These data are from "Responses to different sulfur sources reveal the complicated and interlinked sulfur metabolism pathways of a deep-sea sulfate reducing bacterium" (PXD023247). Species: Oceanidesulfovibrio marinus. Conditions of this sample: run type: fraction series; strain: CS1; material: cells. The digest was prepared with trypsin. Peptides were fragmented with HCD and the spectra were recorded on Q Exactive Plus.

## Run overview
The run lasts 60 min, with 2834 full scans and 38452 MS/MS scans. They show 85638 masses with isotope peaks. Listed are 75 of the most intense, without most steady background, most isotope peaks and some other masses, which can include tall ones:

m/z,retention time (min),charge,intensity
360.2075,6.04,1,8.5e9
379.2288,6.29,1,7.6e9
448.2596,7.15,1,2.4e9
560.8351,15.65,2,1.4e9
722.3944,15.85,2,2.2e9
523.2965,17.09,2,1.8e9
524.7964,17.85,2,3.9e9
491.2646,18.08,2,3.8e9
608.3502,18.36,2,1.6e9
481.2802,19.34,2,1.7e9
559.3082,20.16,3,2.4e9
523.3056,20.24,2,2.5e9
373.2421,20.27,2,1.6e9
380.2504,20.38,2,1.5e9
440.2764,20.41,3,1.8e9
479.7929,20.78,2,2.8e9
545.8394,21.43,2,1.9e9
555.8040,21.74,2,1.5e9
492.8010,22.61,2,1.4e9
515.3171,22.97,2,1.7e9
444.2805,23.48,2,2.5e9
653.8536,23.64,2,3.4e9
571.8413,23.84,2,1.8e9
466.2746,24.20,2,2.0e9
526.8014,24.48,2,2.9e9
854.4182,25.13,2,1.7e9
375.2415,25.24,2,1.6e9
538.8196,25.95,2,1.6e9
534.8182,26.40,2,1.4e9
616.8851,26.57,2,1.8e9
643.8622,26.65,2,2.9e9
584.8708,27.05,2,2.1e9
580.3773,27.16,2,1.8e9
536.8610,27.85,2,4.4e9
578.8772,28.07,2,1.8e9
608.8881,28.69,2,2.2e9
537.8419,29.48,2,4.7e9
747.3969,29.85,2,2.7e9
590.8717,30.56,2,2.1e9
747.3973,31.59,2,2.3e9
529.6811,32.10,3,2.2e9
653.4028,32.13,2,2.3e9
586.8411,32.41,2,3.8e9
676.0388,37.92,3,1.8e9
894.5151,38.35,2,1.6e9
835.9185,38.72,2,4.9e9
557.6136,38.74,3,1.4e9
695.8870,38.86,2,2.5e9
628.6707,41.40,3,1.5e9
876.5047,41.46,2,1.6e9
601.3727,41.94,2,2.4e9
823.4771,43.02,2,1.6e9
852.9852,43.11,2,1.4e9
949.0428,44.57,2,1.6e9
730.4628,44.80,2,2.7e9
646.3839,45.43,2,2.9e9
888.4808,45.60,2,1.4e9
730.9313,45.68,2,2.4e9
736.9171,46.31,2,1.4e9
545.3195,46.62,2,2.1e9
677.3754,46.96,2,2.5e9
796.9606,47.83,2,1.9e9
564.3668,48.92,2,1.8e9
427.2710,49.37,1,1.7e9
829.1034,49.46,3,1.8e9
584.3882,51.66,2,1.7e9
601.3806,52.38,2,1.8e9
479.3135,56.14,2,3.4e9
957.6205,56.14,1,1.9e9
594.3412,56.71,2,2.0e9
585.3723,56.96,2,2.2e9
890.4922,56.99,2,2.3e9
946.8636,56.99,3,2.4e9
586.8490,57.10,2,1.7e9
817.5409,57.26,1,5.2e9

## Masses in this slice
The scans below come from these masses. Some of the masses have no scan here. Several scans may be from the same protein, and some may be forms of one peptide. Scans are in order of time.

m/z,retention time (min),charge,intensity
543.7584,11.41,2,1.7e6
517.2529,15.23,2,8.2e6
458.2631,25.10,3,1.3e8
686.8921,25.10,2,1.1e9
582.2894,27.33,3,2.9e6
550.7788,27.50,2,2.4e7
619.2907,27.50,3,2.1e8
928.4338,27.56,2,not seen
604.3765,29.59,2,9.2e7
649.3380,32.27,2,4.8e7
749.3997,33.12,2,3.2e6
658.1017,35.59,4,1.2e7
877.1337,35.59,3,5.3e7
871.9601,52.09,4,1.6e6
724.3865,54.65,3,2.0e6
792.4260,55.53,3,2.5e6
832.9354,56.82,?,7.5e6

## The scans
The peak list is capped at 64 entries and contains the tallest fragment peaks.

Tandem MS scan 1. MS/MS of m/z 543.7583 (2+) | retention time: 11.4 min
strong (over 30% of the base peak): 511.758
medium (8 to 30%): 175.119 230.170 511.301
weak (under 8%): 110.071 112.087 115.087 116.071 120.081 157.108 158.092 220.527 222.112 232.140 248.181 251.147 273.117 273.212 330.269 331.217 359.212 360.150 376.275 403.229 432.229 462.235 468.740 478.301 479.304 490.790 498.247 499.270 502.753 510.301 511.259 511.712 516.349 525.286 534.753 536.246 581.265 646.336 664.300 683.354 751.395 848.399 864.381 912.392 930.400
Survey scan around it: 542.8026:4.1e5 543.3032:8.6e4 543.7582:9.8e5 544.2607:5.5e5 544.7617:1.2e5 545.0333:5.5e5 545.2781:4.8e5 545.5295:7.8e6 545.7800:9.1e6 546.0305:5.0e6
What it could be:
1) (+229.16)-EM(+15.99)GFSDR	0.95
Protein: Carbamoyl phosphate synthase large chain (carB, A0ABX6NID7)
Fragment assignments: 175.12 (y1), 581.27 (y5), 359.21 (b1), 912.39 (b6), 157.11 (y1-H2O), 158.09 (y1-NH3), 273.12 (y2-NH3), 360.15 (y3-NH3), 664.30 (y6-CH4SO), 499.27 (b3-CH4SO), 646.34 (b4-CH4SO), 848.40 (b6-CH4SO), 331.22 (a1), 511.76 (precursor-CH4SO^2+), 534.75 (precursor-H2O^2+), 112.09 (immonium R-NH3), 120.08 (immonium F), 230.17 (intact tag)

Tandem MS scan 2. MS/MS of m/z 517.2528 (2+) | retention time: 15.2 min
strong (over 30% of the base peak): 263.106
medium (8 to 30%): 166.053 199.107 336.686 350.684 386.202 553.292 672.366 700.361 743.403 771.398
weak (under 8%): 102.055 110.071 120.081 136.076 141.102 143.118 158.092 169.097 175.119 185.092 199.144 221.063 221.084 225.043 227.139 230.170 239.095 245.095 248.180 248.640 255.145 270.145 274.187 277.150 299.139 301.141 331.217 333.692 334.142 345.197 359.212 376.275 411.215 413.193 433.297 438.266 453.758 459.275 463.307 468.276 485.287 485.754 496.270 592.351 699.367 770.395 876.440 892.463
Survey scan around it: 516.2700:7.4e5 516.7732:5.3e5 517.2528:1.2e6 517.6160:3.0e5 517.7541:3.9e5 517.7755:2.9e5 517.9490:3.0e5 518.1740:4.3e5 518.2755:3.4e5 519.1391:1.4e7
What it could be:
1) (+229.16)-EHGFAPM(+15.99)	0.99
Protein: Ketol-acid reductoisomerase (NADP(+)) (ilvC, A0A6P1ZGI2)
Fragment assignments: 166.05 (y1), 263.11 (y2), 334.14 (y3), 359.21 (b1), 496.27 (b2), 553.29 (b3), 700.36 (b4), 350.68 (b4^2+), 771.40 (b5), 386.20 (b5^2+), 199.11 (y2-CH4SO), 245.10 (y2-H2O), 270.15 (y3-CH4SO), 331.22 (a1), 468.28 (a2), 672.37 (a4), 743.40 (a5), 141.10 (internal-AP-CO), 169.10 (internal-AP), 413.19 (internal-HGFA), 102.06 (immonium E), 110.07 (immonium H), 120.08 (immonium F), 230.17 (intact tag)

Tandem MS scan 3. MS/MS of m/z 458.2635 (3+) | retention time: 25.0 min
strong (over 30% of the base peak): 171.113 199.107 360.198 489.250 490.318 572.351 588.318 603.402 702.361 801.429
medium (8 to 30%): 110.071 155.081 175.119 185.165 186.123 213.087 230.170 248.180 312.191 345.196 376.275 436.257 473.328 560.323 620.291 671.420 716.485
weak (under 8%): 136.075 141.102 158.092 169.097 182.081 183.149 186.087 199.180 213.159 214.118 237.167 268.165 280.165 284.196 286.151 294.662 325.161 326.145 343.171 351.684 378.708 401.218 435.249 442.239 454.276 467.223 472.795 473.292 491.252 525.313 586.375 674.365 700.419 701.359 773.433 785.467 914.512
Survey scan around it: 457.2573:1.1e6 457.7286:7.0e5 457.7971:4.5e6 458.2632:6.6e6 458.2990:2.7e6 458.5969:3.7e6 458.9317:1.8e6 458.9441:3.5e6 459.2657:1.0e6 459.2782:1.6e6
What it could be:
1) (+229.16)-DSGVNVIVGQR	0.99
Protein: Ketol-acid reductoisomerase (NADP(+)) (ilvC, A0A6P1ZGI2)
Fragment assignments: 175.12 (y1), 360.20 (y3), 572.35 (y5), 671.42 (y6), 785.47 (y7), 345.20 (b1), 489.25 (b3), 588.32 (b4), 702.36 (b5), 801.43 (b6), 914.51 (b7), 158.09 (y1-NH3), 286.15 (y2-NH3), 343.17 (y3-NH3), 442.24 (y4-NH3), 560.32 (a4), 674.37 (a5), 773.43 (a6), 185.17 (internal-VI-CO), 186.09 (internal-GQ), 186.12 (internal-VN-CO), 213.16 (internal-VI), 214.12 (internal-VN), 230.17 (intact tag)

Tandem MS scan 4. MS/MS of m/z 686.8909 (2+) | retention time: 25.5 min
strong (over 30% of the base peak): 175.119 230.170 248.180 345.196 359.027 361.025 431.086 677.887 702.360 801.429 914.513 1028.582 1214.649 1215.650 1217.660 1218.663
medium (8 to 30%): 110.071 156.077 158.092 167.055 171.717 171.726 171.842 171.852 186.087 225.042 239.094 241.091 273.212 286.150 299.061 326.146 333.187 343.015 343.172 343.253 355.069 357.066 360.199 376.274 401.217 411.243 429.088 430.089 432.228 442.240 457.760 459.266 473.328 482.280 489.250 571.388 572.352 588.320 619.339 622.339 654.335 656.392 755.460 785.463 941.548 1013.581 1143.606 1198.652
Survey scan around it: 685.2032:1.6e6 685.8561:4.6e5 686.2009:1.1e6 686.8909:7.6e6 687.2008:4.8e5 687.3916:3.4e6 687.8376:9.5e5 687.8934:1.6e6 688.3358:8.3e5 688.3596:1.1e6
The same neutral mass as scan 3, in a different charge state and at about the same time. The peaks in common include that scan's b4, b5, b6, b7, y1, y3, y5 and y7.
What it could be:
1) (+229.16)-DSGVNVIVGQR	0.99
Protein: Ketol-acid reductoisomerase (NADP(+)) (ilvC, A0A6P1ZGI2)
Fragment assignments: 175.12 (y1), 360.20 (y3), 459.27 (y4), 572.35 (y5), 785.46 (y7), 941.55 (y9), 1028.58 (y10), 345.20 (b1), 432.23 (b2), 489.25 (b3), 588.32 (b4), 702.36 (b5), 801.43 (b6), 914.51 (b7), 1013.58 (b8), 1198.65 (b10), 158.09 (y1-NH3), 286.15 (y2-NH3), 343.17 (y3-NH3), 442.24 (y4-NH3), 677.89 (precursor-H2O^2+), 186.09 (internal-GQ), 230.17 (intact tag)

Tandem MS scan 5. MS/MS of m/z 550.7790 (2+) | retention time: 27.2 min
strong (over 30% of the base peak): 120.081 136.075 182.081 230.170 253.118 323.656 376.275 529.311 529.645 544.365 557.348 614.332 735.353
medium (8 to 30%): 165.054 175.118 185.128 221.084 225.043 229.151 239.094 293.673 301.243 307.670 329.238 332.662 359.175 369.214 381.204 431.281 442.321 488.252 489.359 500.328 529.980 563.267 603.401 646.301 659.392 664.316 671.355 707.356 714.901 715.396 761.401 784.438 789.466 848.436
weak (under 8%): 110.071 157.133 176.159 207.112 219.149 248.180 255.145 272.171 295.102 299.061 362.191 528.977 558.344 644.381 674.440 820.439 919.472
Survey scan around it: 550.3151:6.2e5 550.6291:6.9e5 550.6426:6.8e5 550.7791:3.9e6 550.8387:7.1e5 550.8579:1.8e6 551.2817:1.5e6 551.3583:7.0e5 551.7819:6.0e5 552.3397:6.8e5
What it could be:
1) (+229.16)-AM(+15.99)DTALAY	0.99
Protein: Ketol-acid reductoisomerase (NADP(+)) (ilvC, A0A6P1ZGI2)
Fragment assignments: 182.08 (y1), 253.12 (y2), 563.27 (b3), 664.32 (b4), 735.35 (b5), 848.44 (b6), 919.47 (b7), 646.30 (b4-H2O), 671.36 (b5-CH4SO), 784.44 (b6-CH4SO), 707.36 (a5), 820.44 (a6), 136.08 (immonium Y), 230.17 (intact tag)

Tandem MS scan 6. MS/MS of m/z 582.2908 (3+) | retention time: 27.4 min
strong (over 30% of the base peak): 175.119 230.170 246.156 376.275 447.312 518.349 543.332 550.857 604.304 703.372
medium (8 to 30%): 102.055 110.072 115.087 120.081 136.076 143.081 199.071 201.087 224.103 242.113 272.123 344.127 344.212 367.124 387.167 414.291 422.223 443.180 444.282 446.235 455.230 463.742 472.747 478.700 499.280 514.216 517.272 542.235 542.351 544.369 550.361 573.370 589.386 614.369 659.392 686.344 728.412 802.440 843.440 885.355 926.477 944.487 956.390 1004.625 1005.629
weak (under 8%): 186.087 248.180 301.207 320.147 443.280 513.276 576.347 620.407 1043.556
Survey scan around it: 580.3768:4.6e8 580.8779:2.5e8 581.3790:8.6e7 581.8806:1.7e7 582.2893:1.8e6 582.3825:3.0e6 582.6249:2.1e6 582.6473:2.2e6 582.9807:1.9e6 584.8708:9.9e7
What it could be:
1) EHGFAPMDAAEAAAK(+229.16)	0.99
Protein: Ketol-acid reductoisomerase (NADP(+)) (ilvC, A0A6P1ZGI2)
Fragment assignments: 376.28 (y1), 447.31 (y2), 518.35 (y3), 589.39 (y4), 542.24 (b5), 320.15 (b6^2+), 885.36 (b8), 443.18 (b8^2+), 956.39 (b9), 478.70 (b9^2+), 514.22 (b10^2+), 102.06 (a1), 272.12 (internal-AAE), 344.13 (internal-PMD), 110.07 (immonium H), 120.08 (immonium F), 230.17 (intact tag)

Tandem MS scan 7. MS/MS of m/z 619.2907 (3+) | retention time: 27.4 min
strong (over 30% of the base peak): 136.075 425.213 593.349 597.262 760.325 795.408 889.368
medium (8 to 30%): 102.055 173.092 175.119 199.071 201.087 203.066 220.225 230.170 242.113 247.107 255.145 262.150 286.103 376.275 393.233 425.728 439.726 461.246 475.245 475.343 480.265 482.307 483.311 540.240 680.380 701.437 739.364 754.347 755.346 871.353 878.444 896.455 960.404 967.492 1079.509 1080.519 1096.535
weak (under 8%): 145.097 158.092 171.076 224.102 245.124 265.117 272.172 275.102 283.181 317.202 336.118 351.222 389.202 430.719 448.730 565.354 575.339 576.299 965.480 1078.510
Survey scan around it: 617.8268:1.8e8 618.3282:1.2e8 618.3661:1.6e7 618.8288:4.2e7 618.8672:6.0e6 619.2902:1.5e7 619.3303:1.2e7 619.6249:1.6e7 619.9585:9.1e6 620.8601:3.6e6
What it could be:
1) (+229.16)-YSISDTAEYGDYSR	0.99
Protein: Ketol-acid reductoisomerase (NADP(+)) (ilvC, A0A6P1ZGI2)
Fragment assignments: 175.12 (y1), 262.15 (y2), 425.21 (y3), 540.24 (y4), 597.26 (y5), 760.33 (y6), 889.37 (y7), 960.40 (y8), 393.23 (b1), 480.27 (b2), 593.35 (b3), 680.38 (b4), 795.41 (b5), 896.46 (b6), 967.49 (b7), 1096.54 (b8), 158.09 (y1-NH3), 245.12 (y2-NH3), 871.35 (y7-H2O), 575.34 (b3-H2O), 878.44 (b6-H2O), 565.35 (a3), 145.10 (internal-TA-CO), 173.09 (internal-TA), 201.09 (internal-AE), 203.07 (internal-SD), 336.12 (internal-YGD), 102.06 (immonium E), 136.08 (immonium Y), 230.17 (intact tag)

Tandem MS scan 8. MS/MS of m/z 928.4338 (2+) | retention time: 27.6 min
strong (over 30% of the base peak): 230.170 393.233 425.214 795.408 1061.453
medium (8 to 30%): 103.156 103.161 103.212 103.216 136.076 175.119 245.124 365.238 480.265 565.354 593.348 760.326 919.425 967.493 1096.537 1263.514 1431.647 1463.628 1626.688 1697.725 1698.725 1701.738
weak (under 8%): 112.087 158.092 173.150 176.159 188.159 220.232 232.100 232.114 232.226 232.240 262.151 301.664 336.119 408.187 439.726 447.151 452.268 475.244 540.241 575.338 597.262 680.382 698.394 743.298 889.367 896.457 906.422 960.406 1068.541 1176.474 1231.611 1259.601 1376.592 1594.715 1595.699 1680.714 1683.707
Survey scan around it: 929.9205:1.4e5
Same neutral mass as scan 7, at another charge and at about the same time. The peaks in common include scan 7's y1, y2, y3, y4, y5, y6, y7 and y8.
What it could be:
1) (+229.16)-YSISDTAEYGDYSR	0.99
Protein: Ketol-acid reductoisomerase (NADP(+)) (ilvC, A0A6P1ZGI2)
Fragment assignments: 175.12 (y1), 262.15 (y2), 425.21 (y3), 540.24 (y4), 597.26 (y5), 760.33 (y6), 889.37 (y7), 960.41 (y8), 1061.45 (y9), 1176.47 (y10), 1263.51 (y11), 1376.59 (y12), 1463.63 (y13), 393.23 (b1), 480.27 (b2), 593.35 (b3), 680.38 (b4), 795.41 (b5), 896.46 (b6), 967.49 (b7), 1096.54 (b8), 1259.60 (b9), 1431.65 (b11), 1594.72 (b12), 158.09 (y1-NH3), 245.12 (y2-NH3), 408.19 (y3-NH3), 743.30 (y6-NH3), 575.34 (b3-H2O), 365.24 (a1), 452.27 (a2), 565.35 (a3), 1068.54 (a8), 1231.61 (a9), 919.43 (precursor-H2O^2+), 336.12 (internal-YGD), 112.09 (immonium R-NH3), 136.08 (immonium Y), 230.17 (intact tag)

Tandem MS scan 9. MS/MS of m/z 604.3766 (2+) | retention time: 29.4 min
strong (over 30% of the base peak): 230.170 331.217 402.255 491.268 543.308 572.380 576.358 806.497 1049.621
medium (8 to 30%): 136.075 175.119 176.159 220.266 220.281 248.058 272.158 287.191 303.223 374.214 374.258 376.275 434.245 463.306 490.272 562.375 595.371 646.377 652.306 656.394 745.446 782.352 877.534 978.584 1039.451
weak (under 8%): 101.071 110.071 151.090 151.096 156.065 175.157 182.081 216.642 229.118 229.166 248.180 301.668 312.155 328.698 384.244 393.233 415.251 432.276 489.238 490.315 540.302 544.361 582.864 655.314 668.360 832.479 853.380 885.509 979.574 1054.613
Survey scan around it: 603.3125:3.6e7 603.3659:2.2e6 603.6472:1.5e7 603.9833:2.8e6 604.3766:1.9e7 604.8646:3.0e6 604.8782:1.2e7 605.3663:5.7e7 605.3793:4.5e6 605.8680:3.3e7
What it could be:
1) (+229.16)-TAPFVSK(+229.16)	0.98
Protein: Carbamoyl phosphate synthase large chain (carB, A0ABX6NID7)
Fragment assignments: 376.28 (y1), 463.31 (y2), 562.38 (y3), 806.50 (y5), 877.53 (y6), 331.22 (b1), 402.26 (b2), 646.38 (b4), 745.45 (b5), 832.48 (b6), 544.36 (y3-H2O), 384.24 (b2-H2O), 303.22 (a1), 374.26 (a2), 595.37 (precursor-H2O^2+), 230.17 (intact tag)

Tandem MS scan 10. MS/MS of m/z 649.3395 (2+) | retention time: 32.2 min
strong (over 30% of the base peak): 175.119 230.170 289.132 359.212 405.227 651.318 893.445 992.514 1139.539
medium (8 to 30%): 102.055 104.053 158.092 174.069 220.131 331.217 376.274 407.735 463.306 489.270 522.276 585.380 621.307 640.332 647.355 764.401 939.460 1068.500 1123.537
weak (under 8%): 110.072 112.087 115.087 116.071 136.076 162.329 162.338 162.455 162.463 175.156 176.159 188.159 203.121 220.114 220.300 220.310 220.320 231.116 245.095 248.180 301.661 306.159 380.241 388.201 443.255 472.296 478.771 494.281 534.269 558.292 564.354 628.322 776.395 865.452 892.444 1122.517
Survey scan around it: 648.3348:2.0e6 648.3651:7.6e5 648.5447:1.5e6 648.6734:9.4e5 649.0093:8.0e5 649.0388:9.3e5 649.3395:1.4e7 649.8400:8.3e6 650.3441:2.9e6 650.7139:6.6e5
What it could be:
1) (+229.16)-EYELEVMR	0.99
Protein: Carbamoyl phosphate synthase large chain (carB, A0ABX6NID7)
Fragment assignments: 175.12 (y1), 306.16 (y2), 405.23 (y3), 534.27 (y4), 647.36 (y5), 776.40 (y6), 939.46 (y7), 359.21 (b1), 522.28 (b2), 651.32 (b3), 764.40 (b4), 893.45 (b5), 992.51 (b6), 158.09 (y1-NH3), 289.13 (y2-NH3), 388.20 (y3-NH3), 331.22 (a1), 494.28 (a2), 865.45 (a5), 640.33 (precursor-H2O^2+), 203.12 (internal-VM-CO), 231.12 (internal-VM), 102.06 (immonium E), 104.05 (immonium M), 112.09 (immonium R-NH3), 136.08 (immonium Y), 230.17 (intact tag)

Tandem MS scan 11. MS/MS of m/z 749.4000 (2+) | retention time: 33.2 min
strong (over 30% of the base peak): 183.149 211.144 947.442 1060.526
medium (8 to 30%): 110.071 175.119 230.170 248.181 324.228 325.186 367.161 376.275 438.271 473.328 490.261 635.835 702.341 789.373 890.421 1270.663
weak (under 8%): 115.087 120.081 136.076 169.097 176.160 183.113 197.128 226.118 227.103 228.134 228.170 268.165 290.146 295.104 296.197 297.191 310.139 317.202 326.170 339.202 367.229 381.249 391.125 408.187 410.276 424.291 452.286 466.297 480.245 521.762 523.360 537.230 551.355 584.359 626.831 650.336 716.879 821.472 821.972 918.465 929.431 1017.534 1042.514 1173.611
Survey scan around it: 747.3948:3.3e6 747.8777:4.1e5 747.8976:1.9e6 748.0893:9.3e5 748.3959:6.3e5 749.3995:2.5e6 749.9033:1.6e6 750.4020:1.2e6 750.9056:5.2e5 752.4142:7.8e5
What it could be:
1) AGVPIIGTSPDSIDR	0.99
Protein: Carbamoyl phosphate synthase large chain (carB, A0ABX6NID7)
Fragment assignments: 175.12 (y1), 290.15 (y2), 490.26 (y4), 702.34 (y6), 789.37 (y7), 890.42 (y8), 947.44 (y9), 1060.53 (y10), 1173.61 (y11), 1270.66 (y12), 635.84 (y12^2+), 228.13 (b3), 325.19 (b4), 438.27 (b5), 551.36 (b6), 929.43 (y9-H2O), 1042.51 (y10-H2O), 521.76 (y10-H2O^2+), 626.83 (y12-H2O^2+), 297.19 (a4), 410.28 (a5), 523.36 (a6), 183.15 (internal-PI-CO), 197.13 (internal-VP), 211.14 (internal-PI), 324.23 (internal-PII), 381.25 (internal-PIIG)

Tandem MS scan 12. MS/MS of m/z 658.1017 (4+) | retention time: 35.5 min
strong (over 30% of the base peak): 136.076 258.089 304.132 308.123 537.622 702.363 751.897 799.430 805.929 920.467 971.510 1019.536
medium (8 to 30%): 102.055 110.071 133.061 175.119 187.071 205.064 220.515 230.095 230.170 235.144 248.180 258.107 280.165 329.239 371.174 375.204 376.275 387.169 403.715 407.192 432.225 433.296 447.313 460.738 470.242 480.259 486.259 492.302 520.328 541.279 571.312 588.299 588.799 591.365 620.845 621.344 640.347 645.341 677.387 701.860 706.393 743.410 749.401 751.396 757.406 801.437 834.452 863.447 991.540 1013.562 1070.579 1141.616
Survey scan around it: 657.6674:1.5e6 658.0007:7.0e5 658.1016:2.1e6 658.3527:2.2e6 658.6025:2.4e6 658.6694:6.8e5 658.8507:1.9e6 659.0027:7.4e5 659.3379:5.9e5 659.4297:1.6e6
What it could be:
1) (+229.16)-VYEQGGGVPC(+57.02)LVAVHQDASGK(+229.16)	0.99
Protein: Ketol-acid reductoisomerase (NADP(+)) (ilvC, A0A6P1ZGI2)
Fragment assignments: 376.28 (y1), 433.30 (y2), 520.33 (y3), 591.37 (y4), 706.39 (y5), 834.45 (y6), 971.51 (y7), 486.26 (y7^2+), 1070.58 (y8), 1141.62 (y9), 571.31 (y9^2+), 620.85 (y10^2+), 677.39 (y11^2+), 757.41 (y12^2+), 805.93 (y13^2+), 537.62 (y13^3+), 329.24 (b1), 492.30 (b2), 621.34 (b3), 749.40 (b4), 863.45 (b6), 920.47 (b7), 1019.54 (b8), 991.54 (a8), 187.07 (internal-DA), 230.10 (internal-PC(+57.02)-CO), 258.09 (internal-PC(+57.02)), 258.11 (internal-EQ), 371.17 (internal-PC(+57.02)L), 470.24 (internal-VPC(+57.02)L), 541.28 (internal-PC(+57.02)LVA), 640.35 (internal-PC(+57.02)LVAV), 102.06 (immonium E), 110.07 (immonium H), 136.08 (immonium Y), 230.17 (intact tag)

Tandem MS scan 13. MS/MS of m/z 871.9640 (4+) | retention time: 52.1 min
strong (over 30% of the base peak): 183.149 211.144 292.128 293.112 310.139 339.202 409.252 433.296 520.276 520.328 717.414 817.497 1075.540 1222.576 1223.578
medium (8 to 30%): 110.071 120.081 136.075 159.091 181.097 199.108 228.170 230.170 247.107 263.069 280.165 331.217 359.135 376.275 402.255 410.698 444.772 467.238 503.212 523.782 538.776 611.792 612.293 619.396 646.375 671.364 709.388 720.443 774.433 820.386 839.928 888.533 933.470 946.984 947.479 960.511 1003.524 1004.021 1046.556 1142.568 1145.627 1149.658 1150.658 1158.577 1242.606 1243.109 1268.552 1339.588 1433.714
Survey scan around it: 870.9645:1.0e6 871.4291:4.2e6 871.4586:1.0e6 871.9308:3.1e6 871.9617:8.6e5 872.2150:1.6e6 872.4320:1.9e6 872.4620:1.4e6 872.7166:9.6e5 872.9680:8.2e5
What it could be:
1) (+229.16)-ADC(+57.02)IMILVPDQHQAAIYN(+0.98)EAIAPTVSGK(+229.16)	0.80
2) (+229.16)-ADC(+57.02)IMILVPDQHQ(+0.98)AAIYNEAIAPTVSGK(+229.16)	0.05
Same sequence; the site is what is uncertain.
Protein: Ketol-acid reductoisomerase (NADP(+)) (ilvC, A0A6P1ZGI2)
Fragment assignments (top candidate): 376.28 (y1), 433.30 (y2), 520.33 (y3), 619.40 (y4), 720.44 (y5), 817.50 (y6), 409.25 (y6^2+), 888.53 (y7), 444.77 (y7^2+), 820.39 (b5), 933.47 (b6), 1046.56 (b7), 1145.63 (b8), 946.98 (b15^2+), 1003.52 (b16^2+), 1142.57 (b18^2+), 1242.61 (b20^2+), 1433.71 (b24^2+), 110.07 (immonium H), 136.08 (immonium Y), 230.17 (intact tag), 947.48 (b15^2+ iso1), 1004.02 (b16^2+ iso1), 1243.11 (b20^2+ iso1)

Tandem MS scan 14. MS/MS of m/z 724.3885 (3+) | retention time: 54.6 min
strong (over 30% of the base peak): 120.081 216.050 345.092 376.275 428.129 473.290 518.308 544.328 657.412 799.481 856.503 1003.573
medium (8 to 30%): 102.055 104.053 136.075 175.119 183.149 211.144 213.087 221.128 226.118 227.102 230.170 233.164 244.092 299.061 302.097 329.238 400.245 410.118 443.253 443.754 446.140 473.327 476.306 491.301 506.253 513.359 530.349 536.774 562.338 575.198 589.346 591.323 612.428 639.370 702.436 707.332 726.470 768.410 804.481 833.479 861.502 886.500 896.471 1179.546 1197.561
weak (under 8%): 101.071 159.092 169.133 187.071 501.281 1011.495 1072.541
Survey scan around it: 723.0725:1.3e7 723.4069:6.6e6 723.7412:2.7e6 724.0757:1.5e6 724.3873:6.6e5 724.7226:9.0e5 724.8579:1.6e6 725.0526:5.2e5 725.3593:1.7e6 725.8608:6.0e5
What it could be: no peptide assigned

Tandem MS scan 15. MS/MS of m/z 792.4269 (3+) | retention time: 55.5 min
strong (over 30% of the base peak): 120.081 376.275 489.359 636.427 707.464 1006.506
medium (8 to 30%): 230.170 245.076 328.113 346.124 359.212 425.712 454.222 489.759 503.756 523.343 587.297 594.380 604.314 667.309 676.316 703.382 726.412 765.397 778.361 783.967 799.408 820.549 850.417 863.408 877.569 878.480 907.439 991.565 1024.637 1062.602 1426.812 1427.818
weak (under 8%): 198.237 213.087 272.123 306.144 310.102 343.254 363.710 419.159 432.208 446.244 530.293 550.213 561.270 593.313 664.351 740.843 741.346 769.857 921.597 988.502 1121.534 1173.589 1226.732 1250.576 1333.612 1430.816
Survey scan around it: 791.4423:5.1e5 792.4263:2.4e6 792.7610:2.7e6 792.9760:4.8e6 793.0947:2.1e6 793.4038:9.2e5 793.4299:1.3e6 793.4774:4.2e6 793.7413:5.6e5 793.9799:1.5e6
What it could be:
1) (+229.16)-STGEVM(+15.99)GVDETFGLAFLK(+229.16)	0.99
Protein: Carbamoyl phosphate synthase large chain (carB, A0ABX6NID7)
Fragment assignments: 376.28 (y1), 489.36 (y2), 636.43 (y3), 707.46 (y4), 820.55 (y5), 877.57 (y6), 1024.64 (y7), 604.31 (b4), 703.38 (b5), 850.42 (b6), 907.44 (b7), 1006.51 (b8), 1121.53 (b9), 1250.58 (b10), 988.50 (b8-H2O), 1333.61 (b11-H2O), 245.08 (internal-DE), 272.12 (internal-GVD), 306.14 (internal-TFG), 328.11 (internal-DET-H2O), 346.12 (internal-DET), 419.16 (internal-M(+15.99)GVD), 120.08 (immonium F), 230.17 (intact tag)
Another precursor seems to contribute: (+229.16)-ESFATLLAFK(+229.16), 2+, precursor 792.97. Ions: 446.24 (b2), 523.34 (y2), 593.31 (b3), 594.38 (y3), 664.35 (b4), 765.40 (b5), 878.48 (b6), 921.60 (y6), 991.57 (b7), 1062.60 (b8), 1226.73 (y9)

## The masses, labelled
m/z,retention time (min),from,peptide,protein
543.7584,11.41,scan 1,(+229.16)-EM(+15.99)GFSDR,carB
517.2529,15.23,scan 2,(+229.16)-EHGFAPM(+15.99),ilvC
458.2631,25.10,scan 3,(+229.16)-DSGVNVIVGQR,ilvC
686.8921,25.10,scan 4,(+229.16)-DSGVNVIVGQR,ilvC
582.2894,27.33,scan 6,EHGFAPMDAAEAAAK(+229.16),ilvC
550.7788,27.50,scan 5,(+229.16)-AM(+15.99)DTALAY,ilvC
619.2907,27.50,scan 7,(+229.16)-YSISDTAEYGDYSR,ilvC
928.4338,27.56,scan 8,(+229.16)-YSISDTAEYGDYSR,ilvC
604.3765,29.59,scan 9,(+229.16)-TAPFVSK(+229.16),carB
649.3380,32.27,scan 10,(+229.16)-EYELEVMR,carB
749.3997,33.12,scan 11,AGVPIIGTSPDSIDR,carB
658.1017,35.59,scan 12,(+229.16)-VYEQGGGVPC(+57.02)LVAVHQDASGK(+229.16),ilvC
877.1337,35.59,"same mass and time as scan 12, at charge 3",(+229.16)-VYEQGGGVPC(+57.02)LVAVHQDASGK(+229.16),ilvC
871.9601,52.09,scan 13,(+229.16)-ADC(+57.02)IMILVPDQHQAAIYN(+0.98)EAIAPTVSGK(+229.16) (site uncertain),ilvC
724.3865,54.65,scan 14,no label,-
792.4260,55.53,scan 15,(+229.16)-STGEVM(+15.99)GVDETFGLAFLK(+229.16),carB
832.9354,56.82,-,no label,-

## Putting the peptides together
- Scans 1, 9, 10, 11 and 15: 5 peptides of Carbamoyl phosphate synthase large chain (carB, A0ABX6NID7). These scans cover residues 215-222, 508-514, 670-684, 867-873 and 931-948 of its 1095 residues.
- Scans 2, 3, 4, 5, 6, 7, 8, 12 and 13: 7 peptides of Ketol-acid reductoisomerase (NADP(+)) (ilvC, A0A6P1ZGI2). These scans cover residues 37-47, 58-100, 138-166 and 247-260 of its 328 residues.